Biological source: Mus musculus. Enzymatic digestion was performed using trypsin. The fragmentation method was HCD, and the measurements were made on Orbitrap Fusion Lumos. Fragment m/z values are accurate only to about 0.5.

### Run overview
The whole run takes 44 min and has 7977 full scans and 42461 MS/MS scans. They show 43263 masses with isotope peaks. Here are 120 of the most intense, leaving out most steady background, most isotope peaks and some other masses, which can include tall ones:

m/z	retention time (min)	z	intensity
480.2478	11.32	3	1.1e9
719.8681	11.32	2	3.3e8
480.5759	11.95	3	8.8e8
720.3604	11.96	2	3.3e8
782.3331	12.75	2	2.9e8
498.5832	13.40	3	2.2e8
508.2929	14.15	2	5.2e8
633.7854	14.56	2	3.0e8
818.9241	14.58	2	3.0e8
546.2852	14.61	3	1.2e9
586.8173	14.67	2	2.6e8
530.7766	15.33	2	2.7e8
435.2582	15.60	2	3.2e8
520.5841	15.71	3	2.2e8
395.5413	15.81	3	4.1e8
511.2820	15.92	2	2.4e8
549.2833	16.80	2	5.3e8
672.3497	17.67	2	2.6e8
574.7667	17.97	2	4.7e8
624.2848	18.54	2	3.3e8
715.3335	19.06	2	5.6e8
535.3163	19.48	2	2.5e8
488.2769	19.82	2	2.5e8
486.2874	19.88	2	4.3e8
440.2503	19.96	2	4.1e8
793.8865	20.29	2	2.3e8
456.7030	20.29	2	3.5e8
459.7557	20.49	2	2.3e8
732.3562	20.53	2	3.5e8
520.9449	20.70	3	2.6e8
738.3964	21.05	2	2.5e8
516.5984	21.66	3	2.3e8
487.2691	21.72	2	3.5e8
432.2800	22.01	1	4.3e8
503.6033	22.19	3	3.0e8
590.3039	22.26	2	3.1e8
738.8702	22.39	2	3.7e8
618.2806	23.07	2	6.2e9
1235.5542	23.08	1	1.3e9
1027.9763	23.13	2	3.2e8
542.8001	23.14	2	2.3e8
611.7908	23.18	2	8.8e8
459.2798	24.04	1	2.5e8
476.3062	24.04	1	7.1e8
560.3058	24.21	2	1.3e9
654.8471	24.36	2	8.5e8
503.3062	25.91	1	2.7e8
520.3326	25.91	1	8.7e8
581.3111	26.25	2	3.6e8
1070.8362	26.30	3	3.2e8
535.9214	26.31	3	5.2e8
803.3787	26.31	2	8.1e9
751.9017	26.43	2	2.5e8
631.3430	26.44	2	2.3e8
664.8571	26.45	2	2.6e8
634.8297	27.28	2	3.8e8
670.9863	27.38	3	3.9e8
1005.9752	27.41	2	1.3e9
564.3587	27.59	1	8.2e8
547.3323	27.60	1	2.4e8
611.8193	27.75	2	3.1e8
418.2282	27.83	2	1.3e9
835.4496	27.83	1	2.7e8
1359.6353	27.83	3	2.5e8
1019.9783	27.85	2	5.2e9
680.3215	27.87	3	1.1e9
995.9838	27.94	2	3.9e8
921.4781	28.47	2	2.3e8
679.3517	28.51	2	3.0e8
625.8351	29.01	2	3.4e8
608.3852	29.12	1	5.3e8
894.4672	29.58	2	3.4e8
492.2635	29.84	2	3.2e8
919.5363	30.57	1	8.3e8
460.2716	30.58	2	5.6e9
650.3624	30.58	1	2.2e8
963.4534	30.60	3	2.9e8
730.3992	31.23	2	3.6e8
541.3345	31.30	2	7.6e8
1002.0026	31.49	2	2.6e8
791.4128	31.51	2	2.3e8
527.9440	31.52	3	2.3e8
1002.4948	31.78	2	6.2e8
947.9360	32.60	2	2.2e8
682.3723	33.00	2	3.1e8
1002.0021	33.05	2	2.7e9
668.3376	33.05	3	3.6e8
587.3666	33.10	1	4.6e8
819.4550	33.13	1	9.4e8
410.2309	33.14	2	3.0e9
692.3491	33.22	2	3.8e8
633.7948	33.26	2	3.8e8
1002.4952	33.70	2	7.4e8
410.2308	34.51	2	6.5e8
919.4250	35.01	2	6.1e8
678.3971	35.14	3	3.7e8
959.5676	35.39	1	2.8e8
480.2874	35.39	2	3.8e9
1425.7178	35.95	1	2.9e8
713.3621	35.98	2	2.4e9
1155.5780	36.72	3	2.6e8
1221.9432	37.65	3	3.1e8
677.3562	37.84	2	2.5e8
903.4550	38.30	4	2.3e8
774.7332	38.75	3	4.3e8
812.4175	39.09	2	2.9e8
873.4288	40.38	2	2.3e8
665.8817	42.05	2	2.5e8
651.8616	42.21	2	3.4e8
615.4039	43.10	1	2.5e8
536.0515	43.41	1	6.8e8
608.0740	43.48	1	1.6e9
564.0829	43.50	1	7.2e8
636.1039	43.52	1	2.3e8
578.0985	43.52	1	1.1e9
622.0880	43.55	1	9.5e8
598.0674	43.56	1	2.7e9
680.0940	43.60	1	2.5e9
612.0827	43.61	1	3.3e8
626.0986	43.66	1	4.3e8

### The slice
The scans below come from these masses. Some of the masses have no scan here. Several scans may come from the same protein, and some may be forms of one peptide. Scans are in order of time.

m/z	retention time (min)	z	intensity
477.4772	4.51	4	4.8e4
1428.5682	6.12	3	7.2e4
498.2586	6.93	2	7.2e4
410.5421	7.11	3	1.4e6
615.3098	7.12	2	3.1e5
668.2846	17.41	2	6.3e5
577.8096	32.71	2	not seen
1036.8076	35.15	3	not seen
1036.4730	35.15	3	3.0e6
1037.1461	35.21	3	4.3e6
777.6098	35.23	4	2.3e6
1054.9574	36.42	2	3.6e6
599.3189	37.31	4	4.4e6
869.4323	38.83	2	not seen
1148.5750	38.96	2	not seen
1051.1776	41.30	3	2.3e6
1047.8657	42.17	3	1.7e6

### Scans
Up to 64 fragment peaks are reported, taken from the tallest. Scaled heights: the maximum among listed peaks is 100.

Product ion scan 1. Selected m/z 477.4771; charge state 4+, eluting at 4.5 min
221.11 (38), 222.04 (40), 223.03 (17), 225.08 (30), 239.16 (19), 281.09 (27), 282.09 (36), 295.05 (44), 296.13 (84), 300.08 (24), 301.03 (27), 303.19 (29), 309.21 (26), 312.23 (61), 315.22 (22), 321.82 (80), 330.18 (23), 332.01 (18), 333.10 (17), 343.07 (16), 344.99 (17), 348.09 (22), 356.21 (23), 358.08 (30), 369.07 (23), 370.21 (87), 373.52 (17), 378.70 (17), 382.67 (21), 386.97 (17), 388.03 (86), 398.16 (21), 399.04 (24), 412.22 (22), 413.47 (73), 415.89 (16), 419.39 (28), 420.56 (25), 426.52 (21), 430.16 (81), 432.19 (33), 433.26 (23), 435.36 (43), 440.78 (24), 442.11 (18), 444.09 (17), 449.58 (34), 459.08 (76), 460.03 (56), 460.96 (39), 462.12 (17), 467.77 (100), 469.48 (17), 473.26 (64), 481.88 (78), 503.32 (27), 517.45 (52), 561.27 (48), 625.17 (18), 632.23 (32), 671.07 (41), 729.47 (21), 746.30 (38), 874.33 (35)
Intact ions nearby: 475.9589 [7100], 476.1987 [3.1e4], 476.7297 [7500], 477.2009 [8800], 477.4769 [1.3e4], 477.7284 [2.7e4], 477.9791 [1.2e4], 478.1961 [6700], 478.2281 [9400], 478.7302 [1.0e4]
Possible sequences: {"RSVSHGSNHAQNAEEQR": "99%"}
From: Protein PRRC2C (Prrc2c, Q3TLH4)
Peak identities:
- 303.19: y(2)
- 432.19: y(3)
- 561.27: y(4)
- 281.09: y(4)^2+
- 632.23: y(5)
- 746.30: y(6)
- 874.33: y(7)
- 671.07: y(12)^2+
- 430.16: b(4)
- 356.21: b(7)^2+
- 413.47: b(8)^2+
- 481.88: b(9)^2+
- 517.45: b(10)^2+
- 412.22: b(4)-H2O
- 729.47: b(14)-H2O^2+
- 315.22: a(3)

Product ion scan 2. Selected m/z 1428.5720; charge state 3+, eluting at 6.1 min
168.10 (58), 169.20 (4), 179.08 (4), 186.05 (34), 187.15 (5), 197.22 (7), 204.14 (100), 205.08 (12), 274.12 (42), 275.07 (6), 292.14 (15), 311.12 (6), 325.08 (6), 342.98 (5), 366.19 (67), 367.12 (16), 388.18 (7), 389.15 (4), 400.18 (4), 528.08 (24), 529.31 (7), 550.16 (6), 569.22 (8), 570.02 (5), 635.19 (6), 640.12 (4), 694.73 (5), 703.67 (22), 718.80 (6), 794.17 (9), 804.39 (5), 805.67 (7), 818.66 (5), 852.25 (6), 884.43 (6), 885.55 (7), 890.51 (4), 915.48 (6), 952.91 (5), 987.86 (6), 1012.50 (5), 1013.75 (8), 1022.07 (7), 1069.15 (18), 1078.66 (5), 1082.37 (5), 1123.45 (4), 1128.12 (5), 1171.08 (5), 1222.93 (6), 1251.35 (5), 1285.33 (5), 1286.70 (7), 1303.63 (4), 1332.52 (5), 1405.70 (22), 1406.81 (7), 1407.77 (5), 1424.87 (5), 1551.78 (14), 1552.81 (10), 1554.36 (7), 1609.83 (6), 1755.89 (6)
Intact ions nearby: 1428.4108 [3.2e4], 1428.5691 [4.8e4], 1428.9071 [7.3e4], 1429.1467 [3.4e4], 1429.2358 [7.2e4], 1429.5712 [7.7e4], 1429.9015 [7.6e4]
Possible sequences: no reliable match

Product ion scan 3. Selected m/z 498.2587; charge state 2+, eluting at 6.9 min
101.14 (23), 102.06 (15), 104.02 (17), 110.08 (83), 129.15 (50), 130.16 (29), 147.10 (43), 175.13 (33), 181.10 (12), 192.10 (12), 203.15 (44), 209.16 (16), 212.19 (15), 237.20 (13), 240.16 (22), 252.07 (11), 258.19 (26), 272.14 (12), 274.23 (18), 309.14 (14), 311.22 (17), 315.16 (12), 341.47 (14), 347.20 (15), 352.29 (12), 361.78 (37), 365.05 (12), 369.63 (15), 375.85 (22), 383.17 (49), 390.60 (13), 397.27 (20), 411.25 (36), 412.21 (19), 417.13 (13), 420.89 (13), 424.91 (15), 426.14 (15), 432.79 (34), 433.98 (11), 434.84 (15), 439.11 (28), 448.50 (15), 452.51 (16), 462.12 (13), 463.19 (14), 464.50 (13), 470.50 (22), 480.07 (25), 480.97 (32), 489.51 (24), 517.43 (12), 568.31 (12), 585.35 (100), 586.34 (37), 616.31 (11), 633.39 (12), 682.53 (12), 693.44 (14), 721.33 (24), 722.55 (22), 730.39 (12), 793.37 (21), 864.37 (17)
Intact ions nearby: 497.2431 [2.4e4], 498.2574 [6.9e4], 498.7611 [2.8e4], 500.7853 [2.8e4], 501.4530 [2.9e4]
Possible sequences: {"MAAHPNVQK": "99%"}
From: Utrophin (Utrn, E9Q6R7)
Peak identities:
- 147.10: y(1)
- 585.35: y(5)
- 361.78: y(6)^2+
- 793.37: y(7)
- 397.27: y(7)^2+
- 864.37: y(8)
- 432.79: y(8)^2+
- 203.15: b(2)
- 274.23: b(3)
- 411.25: b(4)
- 721.33: b(7)
- 129.15: y(1)-H2O
- 258.19: y(2)-NH3
- 568.31: y(5)-NH3
- 175.13: a(2)
- 489.51: precursor-H2O^2+
- 110.08: imm H
- 586.34: y(5) M+1

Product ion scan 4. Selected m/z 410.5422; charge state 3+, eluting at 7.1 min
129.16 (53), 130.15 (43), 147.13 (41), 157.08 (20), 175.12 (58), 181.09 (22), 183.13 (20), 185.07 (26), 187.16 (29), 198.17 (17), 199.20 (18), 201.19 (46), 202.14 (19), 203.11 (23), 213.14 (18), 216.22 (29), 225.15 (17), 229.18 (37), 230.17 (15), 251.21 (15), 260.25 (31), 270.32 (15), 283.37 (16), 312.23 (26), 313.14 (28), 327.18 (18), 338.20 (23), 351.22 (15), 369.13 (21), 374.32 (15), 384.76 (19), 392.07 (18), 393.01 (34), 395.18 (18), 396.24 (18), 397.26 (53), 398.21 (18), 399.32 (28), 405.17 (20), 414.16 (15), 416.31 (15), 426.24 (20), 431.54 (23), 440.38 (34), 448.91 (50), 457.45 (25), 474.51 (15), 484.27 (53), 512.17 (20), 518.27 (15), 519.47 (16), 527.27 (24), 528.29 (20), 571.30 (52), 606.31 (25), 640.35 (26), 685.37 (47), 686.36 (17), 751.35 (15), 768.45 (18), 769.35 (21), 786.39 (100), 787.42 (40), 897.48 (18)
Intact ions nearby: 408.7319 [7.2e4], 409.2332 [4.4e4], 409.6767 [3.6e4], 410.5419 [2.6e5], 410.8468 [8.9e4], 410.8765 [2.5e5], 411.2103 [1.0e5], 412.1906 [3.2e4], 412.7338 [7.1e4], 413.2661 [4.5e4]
Possible sequences: {"IDSQTNSSHLK": "99%"}
From: Receptor-type tyrosine-protein phosphatase kappa (Ptprk, P35822)
Peak identities:
- 147.13: y(1)
- 260.25: y(2)
- 397.26: y(3)
- 199.20: y(3)^2+
- 484.27: y(4)
- 571.30: y(5)
- 685.37: y(6)
- 786.39: y(7)
- 129.16: y(1)-H2O
- 769.35: y(7)-NH3
- 897.48: y(8)-NH3
- 426.24: b(4)-H2O
- 527.27: b(5)-H2O
- 201.19: a(2)
- 229.18: b(2) or y(6)^3+
- 398.21: y(3) M+1
- 686.36: y(6) M+1
- 787.42: y(7) M+1

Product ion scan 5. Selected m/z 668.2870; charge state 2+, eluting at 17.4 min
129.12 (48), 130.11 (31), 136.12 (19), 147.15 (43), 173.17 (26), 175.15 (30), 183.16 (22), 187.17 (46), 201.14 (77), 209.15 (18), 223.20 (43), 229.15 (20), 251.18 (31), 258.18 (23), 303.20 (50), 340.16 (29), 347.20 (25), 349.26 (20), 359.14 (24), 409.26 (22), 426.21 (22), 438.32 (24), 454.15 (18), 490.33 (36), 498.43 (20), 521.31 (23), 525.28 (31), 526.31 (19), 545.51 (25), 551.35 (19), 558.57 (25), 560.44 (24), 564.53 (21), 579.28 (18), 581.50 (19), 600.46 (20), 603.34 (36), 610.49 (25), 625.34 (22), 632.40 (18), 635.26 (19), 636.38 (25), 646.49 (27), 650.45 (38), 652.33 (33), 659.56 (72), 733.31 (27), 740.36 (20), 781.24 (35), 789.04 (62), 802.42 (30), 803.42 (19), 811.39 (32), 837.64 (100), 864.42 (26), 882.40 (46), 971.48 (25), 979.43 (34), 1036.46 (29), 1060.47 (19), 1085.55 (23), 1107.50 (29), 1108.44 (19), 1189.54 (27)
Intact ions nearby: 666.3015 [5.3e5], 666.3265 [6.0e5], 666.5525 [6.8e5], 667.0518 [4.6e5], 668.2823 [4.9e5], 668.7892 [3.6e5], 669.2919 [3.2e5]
Possible sequences: {"EVAGPTEMCDQR": "99%"}
From: Utrophin (Utrn, E9Q6R7)
Peak identities:
- 175.15: y(1)
- 303.20: y(2)
- 521.31: y(4)
- 652.33: y(5)
- 781.24: y(6)
- 882.40: y(7)
- 979.43: y(8)
- 490.33: y(8)^2+
- 1036.46: y(9)
- 1107.50: y(10)
- 229.15: b(2)
- 454.15: b(5)
- 635.26: y(5)-NH3
- 1189.54: y(11)-NH3
- 201.14: a(2)
- 426.21: a(5)
- 659.56: precursor-H2O^2+
- 1108.44: y(10) M+1

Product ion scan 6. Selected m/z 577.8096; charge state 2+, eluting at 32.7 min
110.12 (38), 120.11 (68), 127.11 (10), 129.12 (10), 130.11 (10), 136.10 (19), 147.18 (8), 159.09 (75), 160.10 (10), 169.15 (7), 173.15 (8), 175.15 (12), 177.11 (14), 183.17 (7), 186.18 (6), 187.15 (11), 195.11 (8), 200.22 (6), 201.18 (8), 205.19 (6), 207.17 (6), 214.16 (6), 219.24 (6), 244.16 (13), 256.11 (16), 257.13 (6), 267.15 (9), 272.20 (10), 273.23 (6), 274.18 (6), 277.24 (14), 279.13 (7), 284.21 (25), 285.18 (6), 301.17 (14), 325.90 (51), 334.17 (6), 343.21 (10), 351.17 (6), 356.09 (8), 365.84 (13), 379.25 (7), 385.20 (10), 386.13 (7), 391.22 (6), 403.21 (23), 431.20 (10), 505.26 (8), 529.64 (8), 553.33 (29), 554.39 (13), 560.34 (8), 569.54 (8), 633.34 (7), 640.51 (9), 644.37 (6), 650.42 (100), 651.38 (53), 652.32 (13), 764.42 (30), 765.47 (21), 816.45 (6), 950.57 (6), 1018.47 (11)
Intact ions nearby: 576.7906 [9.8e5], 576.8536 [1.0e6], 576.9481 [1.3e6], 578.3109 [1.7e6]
Possible sequences: {"GFWNPPLAPR": "99%"}
From: Receptor-type tyrosine-protein phosphatase kappa (Ptprk, P35822)
Peak identities:
- 175.15: y(1)
- 272.20: y(2)
- 343.21: y(3)
- 553.33: y(5)
- 277.24: y(5)^2+
- 650.42: y(6)
- 325.90: y(6)^2+
- 764.42: y(7)
- 950.57: y(8)
- 205.19: b(2)
- 391.22: b(3)
- 505.26: b(4)
- 633.34: y(6)-NH3
- 187.15: b(2)-H2O
- 177.11: a(2)
- 120.11: imm F
- 159.09: imm W
- 554.39: y(5) M+1
- 651.38: y(6) M+1

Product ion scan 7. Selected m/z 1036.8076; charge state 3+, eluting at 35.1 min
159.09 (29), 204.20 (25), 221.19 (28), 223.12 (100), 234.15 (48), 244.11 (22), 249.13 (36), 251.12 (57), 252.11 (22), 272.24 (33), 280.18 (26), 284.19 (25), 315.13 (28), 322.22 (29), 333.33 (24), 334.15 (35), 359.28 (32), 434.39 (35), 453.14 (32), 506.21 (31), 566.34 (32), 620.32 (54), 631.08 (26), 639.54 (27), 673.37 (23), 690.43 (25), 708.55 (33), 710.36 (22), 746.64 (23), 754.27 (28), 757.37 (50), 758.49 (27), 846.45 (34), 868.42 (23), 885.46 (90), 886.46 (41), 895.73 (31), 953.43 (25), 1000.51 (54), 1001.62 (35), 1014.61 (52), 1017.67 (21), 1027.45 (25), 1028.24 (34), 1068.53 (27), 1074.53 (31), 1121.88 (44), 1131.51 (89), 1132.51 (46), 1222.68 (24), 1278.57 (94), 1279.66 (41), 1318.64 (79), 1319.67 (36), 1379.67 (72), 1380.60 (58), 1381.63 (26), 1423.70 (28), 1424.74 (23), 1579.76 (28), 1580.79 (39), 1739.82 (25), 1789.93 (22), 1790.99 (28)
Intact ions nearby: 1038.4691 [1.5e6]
Possible sequences: {"SYADQSTLHAEDPLSLTFMDQHNFSPR at M+1": "50%", "SYADQ[Deamidated]STLHAEDPLSLTFMDQHNFSPR": "30%", "other": "20%"}
The 1 Da shift has two readings: isotope or deamidation.
From: Receptor-type tyrosine-protein phosphatase kappa (Ptprk, P35822), if the peptide is right
Peak identities (first sequence):
- 272.24: y(2)
- 359.28: y(3)
- 506.21: y(4)
- 620.32: y(5)
- 757.37: y(6)
- 885.46: y(7)
- 1000.51: y(8)
- 1131.51: y(9)
- 566.34: y(9)^2+
- 1278.57: y(10)
- 1379.67: y(11)
- 690.43: y(11)^2+
- 1579.76: y(13)
- 1789.93: y(15)
- 895.73: y(15)^2+
- 1017.67: y(17)^2+
- 1121.88: y(19)^2+
- 251.12: b(2)
- 322.22: b(3)
- 1074.53: b(10)
- 1318.64: b(12)
- 708.55: b(13)^2+
- 223.12: a(2)
- 868.42: y(7)-NH3 or b(23)^3+
- 953.43: y(16)^2+ or y(25)^3+
- 758.49: y(6) M+1
- 886.46: y(7) M+1
- 1001.62: y(8) M+1
- 1132.51: y(9) M+1
- 1279.66: y(10) M+1
- 1319.67: b(12) M+1
- 1380.60: y(11) M+1
- 1790.99: y(15) M+1

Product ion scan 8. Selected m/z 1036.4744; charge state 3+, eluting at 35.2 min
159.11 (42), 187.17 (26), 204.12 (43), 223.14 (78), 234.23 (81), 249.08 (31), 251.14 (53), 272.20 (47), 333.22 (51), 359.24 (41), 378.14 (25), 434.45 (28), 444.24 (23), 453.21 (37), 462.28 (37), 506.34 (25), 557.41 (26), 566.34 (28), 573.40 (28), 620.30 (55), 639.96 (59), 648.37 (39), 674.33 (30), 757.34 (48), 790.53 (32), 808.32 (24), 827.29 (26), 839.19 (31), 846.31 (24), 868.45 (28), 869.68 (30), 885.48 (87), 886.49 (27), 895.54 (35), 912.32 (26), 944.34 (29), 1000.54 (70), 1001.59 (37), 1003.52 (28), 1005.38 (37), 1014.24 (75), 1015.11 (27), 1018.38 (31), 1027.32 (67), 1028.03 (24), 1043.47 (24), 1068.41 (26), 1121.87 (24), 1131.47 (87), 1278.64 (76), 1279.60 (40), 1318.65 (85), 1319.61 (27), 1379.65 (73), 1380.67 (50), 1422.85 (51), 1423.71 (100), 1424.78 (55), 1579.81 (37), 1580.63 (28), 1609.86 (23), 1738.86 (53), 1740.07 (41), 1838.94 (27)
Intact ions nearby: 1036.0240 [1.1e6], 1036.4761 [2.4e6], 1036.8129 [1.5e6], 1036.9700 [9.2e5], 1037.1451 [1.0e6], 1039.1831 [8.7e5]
Possible sequences: {"SYADQSTLHAEDPLSLTFMDQHNFSPR": "99%"}
From: Receptor-type tyrosine-protein phosphatase kappa (Ptprk, P35822)
Peak identities:
- 272.20: y(2)
- 359.24: y(3)
- 506.34: y(4)
- 620.30: y(5)
- 757.34: y(6)
- 885.48: y(7)
- 1000.54: y(8)
- 1131.47: y(9)
- 566.34: y(9)^2+
- 1278.64: y(10)
- 639.96: y(10)^2+
- 1379.65: y(11)
- 1579.81: y(13)
- 790.53: y(13)^2+
- 895.54: y(15)^2+
- 1121.87: y(19)^2+
- 251.14: b(2)
- 1003.52: b(9)
- 1318.65: b(12)
- 808.32: b(15)^2+
- 223.14: a(2)
- 868.45: y(7)-NH3 or b(23)^3+
- 886.49: y(7) M+1
- 1001.59: y(8) M+1
- 1279.60: y(10) M+1
- 1319.61: b(12) M+1
- 1380.67: y(11) M+1
- 1580.63: y(13) M+1

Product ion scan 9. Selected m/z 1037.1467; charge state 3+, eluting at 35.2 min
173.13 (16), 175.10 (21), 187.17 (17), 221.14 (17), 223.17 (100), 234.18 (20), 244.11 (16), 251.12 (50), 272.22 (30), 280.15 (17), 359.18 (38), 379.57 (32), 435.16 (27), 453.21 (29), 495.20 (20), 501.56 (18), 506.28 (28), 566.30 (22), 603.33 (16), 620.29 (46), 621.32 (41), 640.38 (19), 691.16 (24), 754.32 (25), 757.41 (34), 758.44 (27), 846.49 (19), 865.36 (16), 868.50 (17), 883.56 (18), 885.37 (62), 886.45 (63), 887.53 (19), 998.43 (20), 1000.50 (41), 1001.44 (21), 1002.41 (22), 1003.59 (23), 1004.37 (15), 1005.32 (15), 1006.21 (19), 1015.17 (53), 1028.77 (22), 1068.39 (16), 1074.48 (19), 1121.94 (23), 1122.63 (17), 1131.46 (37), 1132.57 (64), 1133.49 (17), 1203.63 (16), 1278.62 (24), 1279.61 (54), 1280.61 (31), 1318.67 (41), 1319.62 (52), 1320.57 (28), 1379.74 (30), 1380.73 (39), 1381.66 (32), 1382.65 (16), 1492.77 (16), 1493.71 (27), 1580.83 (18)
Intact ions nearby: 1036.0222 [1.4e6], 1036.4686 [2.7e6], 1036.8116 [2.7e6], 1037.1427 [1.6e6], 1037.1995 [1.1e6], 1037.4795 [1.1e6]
Possible sequences: {"SYADQSTLHAEDPLSLTFMDQHNFSPR at M+2": "75%", "SYADQSTLHAEDPLSLTFMDQHN[Deamidated]FSPR at M+1": "15%", "SYADQSTLHAEDPLSLTFMDQ[Deamidated]HNFSPR at M+1": "5%"}
The 1 Da shift has two readings: isotope or deamidation.
From: Receptor-type tyrosine-protein phosphatase kappa (Ptprk, P35822)
Peak identities (first sequence):
- 175.10: y(1)
- 272.22: y(2)
- 359.18: y(3)
- 506.28: y(4)
- 620.29: y(5)
- 757.41: y(6)
- 885.37: y(7)
- 1000.50: y(8)
- 1131.46: y(9)
- 566.30: y(9)^2+
- 1278.62: y(10)
- 1379.74: y(11)
- 1492.77: y(12)
- 1121.94: y(19)^2+
- 251.12: b(2)
- 1003.59: b(9)
- 1074.48: b(10)
- 1203.63: b(11)
- 1318.67: b(12)
- 865.36: b(16)^2+
- 603.33: y(5)-NH3
- 223.17: a(2)
- 868.50: y(7)-NH3 or b(23)^3+
- 1001.44: y(8) M+1

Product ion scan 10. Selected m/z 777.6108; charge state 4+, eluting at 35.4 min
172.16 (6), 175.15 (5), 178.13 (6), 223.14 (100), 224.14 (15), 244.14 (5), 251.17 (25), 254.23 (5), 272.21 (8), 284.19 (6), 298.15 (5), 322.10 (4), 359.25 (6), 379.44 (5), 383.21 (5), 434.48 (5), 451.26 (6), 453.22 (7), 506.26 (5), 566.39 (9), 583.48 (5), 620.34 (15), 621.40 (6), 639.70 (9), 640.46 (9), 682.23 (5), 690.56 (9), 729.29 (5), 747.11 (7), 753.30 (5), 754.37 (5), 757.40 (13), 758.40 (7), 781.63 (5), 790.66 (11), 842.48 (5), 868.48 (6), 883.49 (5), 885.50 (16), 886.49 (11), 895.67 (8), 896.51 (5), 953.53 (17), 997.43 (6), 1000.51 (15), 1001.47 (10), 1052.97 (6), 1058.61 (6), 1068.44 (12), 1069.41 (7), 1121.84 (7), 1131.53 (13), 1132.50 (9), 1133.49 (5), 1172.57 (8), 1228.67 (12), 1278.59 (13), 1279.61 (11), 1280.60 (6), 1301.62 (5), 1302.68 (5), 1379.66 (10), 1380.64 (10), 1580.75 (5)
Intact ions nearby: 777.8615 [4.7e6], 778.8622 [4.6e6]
Same neutral mass as scan 8, at another charge and at about the same time. Recurring here: scan 8's y(9), y(9)^2+, y(10), y(10)^2+, y(11), y(13)^2+, y(15)^2+ and y(19)^2+.
Possible sequences: {"SYADQSTLHAEDPLSLTFMDQHNFSPR": "99%"}
From: Receptor-type tyrosine-protein phosphatase kappa (Ptprk, P35822)
Peak identities:
- 175.15: y(1)
- 272.21: y(2)
- 359.25: y(3)
- 506.26: y(4)
- 620.34: y(5)
- 757.40: y(6)
- 379.44: y(6)^2+
- 885.50: y(7)
- 1000.51: y(8)
- 1131.53: y(9)
- 566.39: y(9)^2+
- 1278.59: y(10)
- 639.70: y(10)^2+
- 1379.66: y(11)
- 690.56: y(11)^2+
- 747.11: y(12)^2+
- 790.66: y(13)^2+
- 895.67: y(15)^2+
- 1052.97: y(18)^2+
- 1121.84: y(19)^2+
- 1228.67: y(21)^2+
- 251.17: b(2)
- 322.10: b(3)
- 753.30: b(7)
- 254.23: y(2)-H2O
- 868.48: y(7)-NH3
- 223.14: a(2)
- 621.40: y(5) M+1
- 758.40: y(6) M+1
- 886.49: y(7) M+1
- 1001.47: y(8) M+1
- 1132.50: y(9) M+1
- 1279.61: y(10) M+1
- 1380.64: y(11) M+1

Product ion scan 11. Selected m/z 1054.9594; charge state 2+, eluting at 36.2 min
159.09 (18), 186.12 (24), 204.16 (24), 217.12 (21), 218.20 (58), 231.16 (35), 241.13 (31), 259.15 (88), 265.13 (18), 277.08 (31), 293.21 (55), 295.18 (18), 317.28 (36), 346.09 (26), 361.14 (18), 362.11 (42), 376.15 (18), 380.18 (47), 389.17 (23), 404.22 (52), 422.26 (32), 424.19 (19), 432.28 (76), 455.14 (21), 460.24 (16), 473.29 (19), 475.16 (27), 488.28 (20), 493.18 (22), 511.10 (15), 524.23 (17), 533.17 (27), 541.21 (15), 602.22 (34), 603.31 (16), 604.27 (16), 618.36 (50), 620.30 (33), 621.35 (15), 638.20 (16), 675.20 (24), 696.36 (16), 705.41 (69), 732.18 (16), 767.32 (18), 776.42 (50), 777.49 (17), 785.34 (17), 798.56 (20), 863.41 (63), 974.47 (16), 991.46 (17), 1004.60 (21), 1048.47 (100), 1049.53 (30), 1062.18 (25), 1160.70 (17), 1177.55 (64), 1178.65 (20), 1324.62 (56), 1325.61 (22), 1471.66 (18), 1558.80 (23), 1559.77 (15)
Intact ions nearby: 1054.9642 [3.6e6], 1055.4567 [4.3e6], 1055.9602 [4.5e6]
Possible sequences: {"EEYESFFEGQSASWDVAK": "99%"}
From: Receptor-type tyrosine-protein phosphatase kappa (Ptprk, P35822)
Peak identities:
- 218.20: y(2)
- 317.28: y(3)
- 432.28: y(4)
- 618.36: y(5)
- 705.41: y(6)
- 776.42: y(7)
- 863.41: y(8)
- 991.46: y(9)
- 1048.47: y(10)
- 1177.55: y(11)
- 1324.62: y(12)
- 1471.66: y(13)
- 1558.80: y(14)
- 259.15: b(2)
- 422.26: b(3)
- 638.20: b(5)
- 785.34: b(6)
- 974.47: y(9)-NH3
- 241.13: b(2)-H2O
- 404.22: b(3)-H2O
- 533.17: b(4)-H2O
- 620.30: b(5)-H2O
- 767.32: b(6)-H2O
- 231.16: a(2)
- 159.09: imm W
- 621.35: b(5)-H2O M+1
- 777.49: y(7) M+1
- 1049.53: y(10) M+1
- 1178.65: y(11) M+1
- 1325.61: y(12) M+1
- 1559.77: y(14) M+1

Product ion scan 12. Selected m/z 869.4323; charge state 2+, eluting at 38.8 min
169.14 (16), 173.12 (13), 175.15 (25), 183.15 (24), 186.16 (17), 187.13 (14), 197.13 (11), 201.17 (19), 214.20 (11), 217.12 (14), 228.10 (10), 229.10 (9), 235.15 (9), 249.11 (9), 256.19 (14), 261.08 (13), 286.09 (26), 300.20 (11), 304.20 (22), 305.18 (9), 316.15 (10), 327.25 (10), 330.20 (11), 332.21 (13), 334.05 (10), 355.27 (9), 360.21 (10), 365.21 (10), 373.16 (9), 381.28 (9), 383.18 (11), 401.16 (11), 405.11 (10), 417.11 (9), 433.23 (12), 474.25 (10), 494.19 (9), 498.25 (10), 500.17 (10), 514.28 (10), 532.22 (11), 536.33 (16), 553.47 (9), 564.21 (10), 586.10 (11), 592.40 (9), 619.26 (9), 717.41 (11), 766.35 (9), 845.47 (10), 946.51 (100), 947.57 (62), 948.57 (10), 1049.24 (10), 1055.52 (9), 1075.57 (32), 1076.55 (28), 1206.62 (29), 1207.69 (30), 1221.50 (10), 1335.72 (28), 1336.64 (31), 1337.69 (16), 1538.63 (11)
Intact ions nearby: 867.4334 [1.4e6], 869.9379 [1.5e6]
Possible sequences: {"VTCVEMEPLAEYVVR": "99%"}
From: Receptor-type tyrosine-protein phosphatase kappa (Ptprk, P35822)
Peak identities:
- 175.15: y(1)
- 373.16: y(3)
- 536.33: y(4)
- 946.51: y(8)
- 1075.57: y(9)
- 1206.62: y(10)
- 1335.72: y(11)
- 201.17: b(2)
- 304.20: b(3)
- 532.22: b(5)
- 256.19: y(2)-H2O
- 355.27: y(3)-H2O
- 183.15: b(2)-H2O
- 286.09: b(3)-H2O
- 514.28: b(5)-H2O
- 1055.52: b(10)-H2O
- 173.12: a(2)
- 947.57: y(8) M+1

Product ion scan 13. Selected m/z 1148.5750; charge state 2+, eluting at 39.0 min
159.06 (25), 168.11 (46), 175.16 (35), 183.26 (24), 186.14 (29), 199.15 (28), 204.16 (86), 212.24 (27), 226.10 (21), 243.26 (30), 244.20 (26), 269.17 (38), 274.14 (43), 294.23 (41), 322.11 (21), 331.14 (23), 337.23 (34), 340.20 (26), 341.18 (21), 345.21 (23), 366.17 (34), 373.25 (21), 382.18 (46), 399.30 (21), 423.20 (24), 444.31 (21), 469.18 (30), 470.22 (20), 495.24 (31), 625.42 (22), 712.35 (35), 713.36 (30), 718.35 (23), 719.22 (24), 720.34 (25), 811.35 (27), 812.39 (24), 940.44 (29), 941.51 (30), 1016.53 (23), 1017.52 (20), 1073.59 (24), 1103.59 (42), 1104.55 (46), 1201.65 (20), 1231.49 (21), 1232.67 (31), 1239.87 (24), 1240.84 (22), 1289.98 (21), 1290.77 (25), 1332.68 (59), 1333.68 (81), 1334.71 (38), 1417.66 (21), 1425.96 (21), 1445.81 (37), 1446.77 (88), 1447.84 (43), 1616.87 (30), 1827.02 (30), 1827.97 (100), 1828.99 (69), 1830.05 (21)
Possible sequences: {"EPLEPNGIITQ[Deamidated]YEVSYSSIR": "50%", "EPLEPN[Deamidated]GIITQYEVSYSSIR": "35%", "EPLEPNGIITQYEVSYSSIR at M+1": "10%"}
The 1 Da shift has two readings: isotope or deamidation.
From: Receptor-type tyrosine-protein phosphatase kappa (Ptprk, P35822)
Peak identities (first sequence):
- 175.16: y(1)
- 625.42: y(5)
- 712.35: y(6)
- 811.35: y(7)
- 940.44: y(8)
- 1103.59: y(9)
- 1232.67: y(10)
- 1333.68: y(11)
- 1446.77: y(12)
- 1616.87: y(14)
- 1827.97: y(16)
- 340.20: b(3)
- 469.18: b(4)
- 444.31: y(4)-H2O
- 322.11: b(3)-H2O
- 720.34: b(7)-NH3
- 199.15: a(2)
- 1334.71: y(11) M+1
- 1447.84: y(12) M+1
- 1828.99: y(16) M+1

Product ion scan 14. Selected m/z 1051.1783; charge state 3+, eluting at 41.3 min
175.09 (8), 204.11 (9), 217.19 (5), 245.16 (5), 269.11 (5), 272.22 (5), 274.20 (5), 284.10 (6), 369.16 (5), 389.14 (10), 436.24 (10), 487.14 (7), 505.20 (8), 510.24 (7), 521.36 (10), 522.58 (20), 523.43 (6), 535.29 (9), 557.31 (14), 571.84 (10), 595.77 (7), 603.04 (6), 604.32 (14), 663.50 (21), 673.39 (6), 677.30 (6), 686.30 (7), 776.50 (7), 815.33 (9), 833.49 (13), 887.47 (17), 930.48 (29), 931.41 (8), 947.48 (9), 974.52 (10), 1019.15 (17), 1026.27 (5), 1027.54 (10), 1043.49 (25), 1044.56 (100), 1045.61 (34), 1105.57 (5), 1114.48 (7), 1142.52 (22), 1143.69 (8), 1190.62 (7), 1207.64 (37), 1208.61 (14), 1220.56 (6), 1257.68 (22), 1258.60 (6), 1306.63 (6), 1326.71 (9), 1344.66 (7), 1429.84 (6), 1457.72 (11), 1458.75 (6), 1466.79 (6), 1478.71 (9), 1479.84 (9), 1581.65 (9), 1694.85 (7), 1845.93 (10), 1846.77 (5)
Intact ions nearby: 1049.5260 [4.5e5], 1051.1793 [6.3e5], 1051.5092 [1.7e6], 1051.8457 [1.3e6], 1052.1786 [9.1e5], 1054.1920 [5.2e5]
Possible sequences: {"RATLDEEDLVDSLSEGDVYPNGLQVNFR": "99%"}
From: Endothelin-converting enzyme 1 (Ece1, Q4PZA2)
Peak identities:
- 175.09: y(1)
- 436.24: y(3)
- 535.29: y(4)
- 663.50: y(5)
- 776.50: y(6)
- 833.49: y(7)
- 947.48: y(8)
- 1044.56: y(9)
- 1207.64: y(10)
- 604.32: y(10)^2+
- 1306.63: y(11)
- 1478.71: y(13)
- 1694.85: y(15)
- 557.31: b(5)
- 686.30: b(6)
- 815.33: b(7)
- 1043.49: b(9)
- 1142.52: b(10)
- 571.84: b(10)^2+
- 1257.68: b(11)
- 1344.66: b(12)
- 1457.72: b(13)
- 1845.93: b(17)
- 1027.54: y(9)-NH3
- 1190.62: y(10)-NH3
- 1326.71: b(12)-H2O
- 522.58: b(9)^2+ or y(9)^2+
- 930.48: b(8) or y(8)-NH3
- 1045.61: y(9) M+1
- 1143.69: b(10) M+1
- 1208.61: y(10) M+1
- 1258.60: b(11) M+1
- 1458.75: b(13) M+1
- 1479.84: y(13) M+1
- 1846.77: b(17) M+1

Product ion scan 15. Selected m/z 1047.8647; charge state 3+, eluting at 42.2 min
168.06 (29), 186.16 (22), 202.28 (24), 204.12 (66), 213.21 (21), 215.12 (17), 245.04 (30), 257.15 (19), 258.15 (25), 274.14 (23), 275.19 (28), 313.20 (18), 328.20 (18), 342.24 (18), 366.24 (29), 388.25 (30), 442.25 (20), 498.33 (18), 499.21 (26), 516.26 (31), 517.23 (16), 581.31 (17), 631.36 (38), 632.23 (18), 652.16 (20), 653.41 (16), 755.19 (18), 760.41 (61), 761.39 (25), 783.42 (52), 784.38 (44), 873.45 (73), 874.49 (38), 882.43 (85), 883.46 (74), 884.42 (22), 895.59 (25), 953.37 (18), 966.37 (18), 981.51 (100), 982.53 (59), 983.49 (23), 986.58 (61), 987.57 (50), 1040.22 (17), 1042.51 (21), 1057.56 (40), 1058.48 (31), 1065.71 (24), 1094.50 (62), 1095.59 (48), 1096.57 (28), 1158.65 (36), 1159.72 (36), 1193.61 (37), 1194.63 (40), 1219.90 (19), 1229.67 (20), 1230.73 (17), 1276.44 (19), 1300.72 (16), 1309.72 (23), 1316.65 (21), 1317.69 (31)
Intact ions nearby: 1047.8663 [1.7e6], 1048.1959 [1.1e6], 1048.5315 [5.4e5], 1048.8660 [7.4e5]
Possible sequences: {"VN[Deamidated]SLTHMVVIVDENSGESATALLEDQLQK": "80%", "VNSLTHMVVIVDENSGESATALLEDQLQK at M+1": "5%"}
The 1 Da shift has two readings: isotope or deamidation.
From: Utrophin (Utrn, E9Q6R7)
Peak identities (first sequence):
- 275.19: y(2)
- 388.25: y(3)
- 631.36: y(5)
- 760.41: y(6)
- 873.45: y(7)
- 986.58: y(8)
- 1057.56: y(9)
- 1158.65: y(10)
- 1229.67: y(11)
- 1316.65: y(12)
- 215.12: b(2)
- 653.41: b(6)
- 442.25: b(8)^2+
- 1194.63: b(11)
- 1309.72: b(12)
- 257.15: y(2)-H2O
- 258.15: y(2)-NH3
- 274.14: a(3)
- 498.33: y(4)-H2O or b(5)-H2O
- 499.21: b(5)-NH3 or y(4)-NH3
- 516.26: b(5) or y(4)
- 632.23: y(5) M+1
- 761.39: y(6) M+1
- 874.49: y(7) M+1
- 1058.48: y(9) M+1
- 1230.73: y(11) M+1

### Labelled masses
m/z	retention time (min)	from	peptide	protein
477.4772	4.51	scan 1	RSVSHGSNHAQNAEEQR	Prrc2c
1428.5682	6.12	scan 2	unassigned	-
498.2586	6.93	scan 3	MAAHPNVQK	Utrn
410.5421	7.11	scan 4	IDSQTNSSHLK	Ptprk
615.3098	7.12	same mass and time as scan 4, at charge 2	IDSQTNSSHLK	Ptprk
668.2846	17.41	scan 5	EVAGPTEMCDQR	Utrn
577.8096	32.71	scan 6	GFWNPPLAPR	Ptprk
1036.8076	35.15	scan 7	SYADQSTLHAEDPLSLTFMDQHNFSPR at M+1 (only a guess)	Ptprk, if the peptide is right
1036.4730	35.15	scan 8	SYADQSTLHAEDPLSLTFMDQHNFSPR	Ptprk
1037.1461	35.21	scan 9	SYADQSTLHAEDPLSLTFMDQHNFSPR at M+2 (uncertain)	Ptprk
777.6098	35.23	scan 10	SYADQSTLHAEDPLSLTFMDQHNFSPR	Ptprk
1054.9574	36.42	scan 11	EEYESFFEGQSASWDVAK	Ptprk
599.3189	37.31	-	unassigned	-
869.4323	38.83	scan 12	VTCVEMEPLAEYVVR	Ptprk
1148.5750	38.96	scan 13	EPLEPNGIITQ[Deamidated]YEVSYSSIR (uncertain)	Ptprk
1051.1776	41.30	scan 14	RATLDEEDLVDSLSEGDVYPNGLQVNFR	Ece1
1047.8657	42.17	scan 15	VN[Deamidated]SLTHMVVIVDENSGESATALLEDQLQK (uncertain)	Utrn

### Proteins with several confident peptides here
- Scans 3, 5 and 15: 3 peptides of Utrophin (Utrn, E9Q6R7). These scans cover residues 477-505, 2197-2205 and 2976-2987 of its 3430 residues.
- Scans 4, 6, 8, 9, 10, 11, 12 and 13: 6 peptides of Receptor-type tyrosine-protein phosphatase kappa (Ptprk, P35822). These scans cover residues 512-531, 694-703, 804-830, 901-918, 1029-1043 and 1182-1192 of its 1457 residues. Scan 7 may belong here too.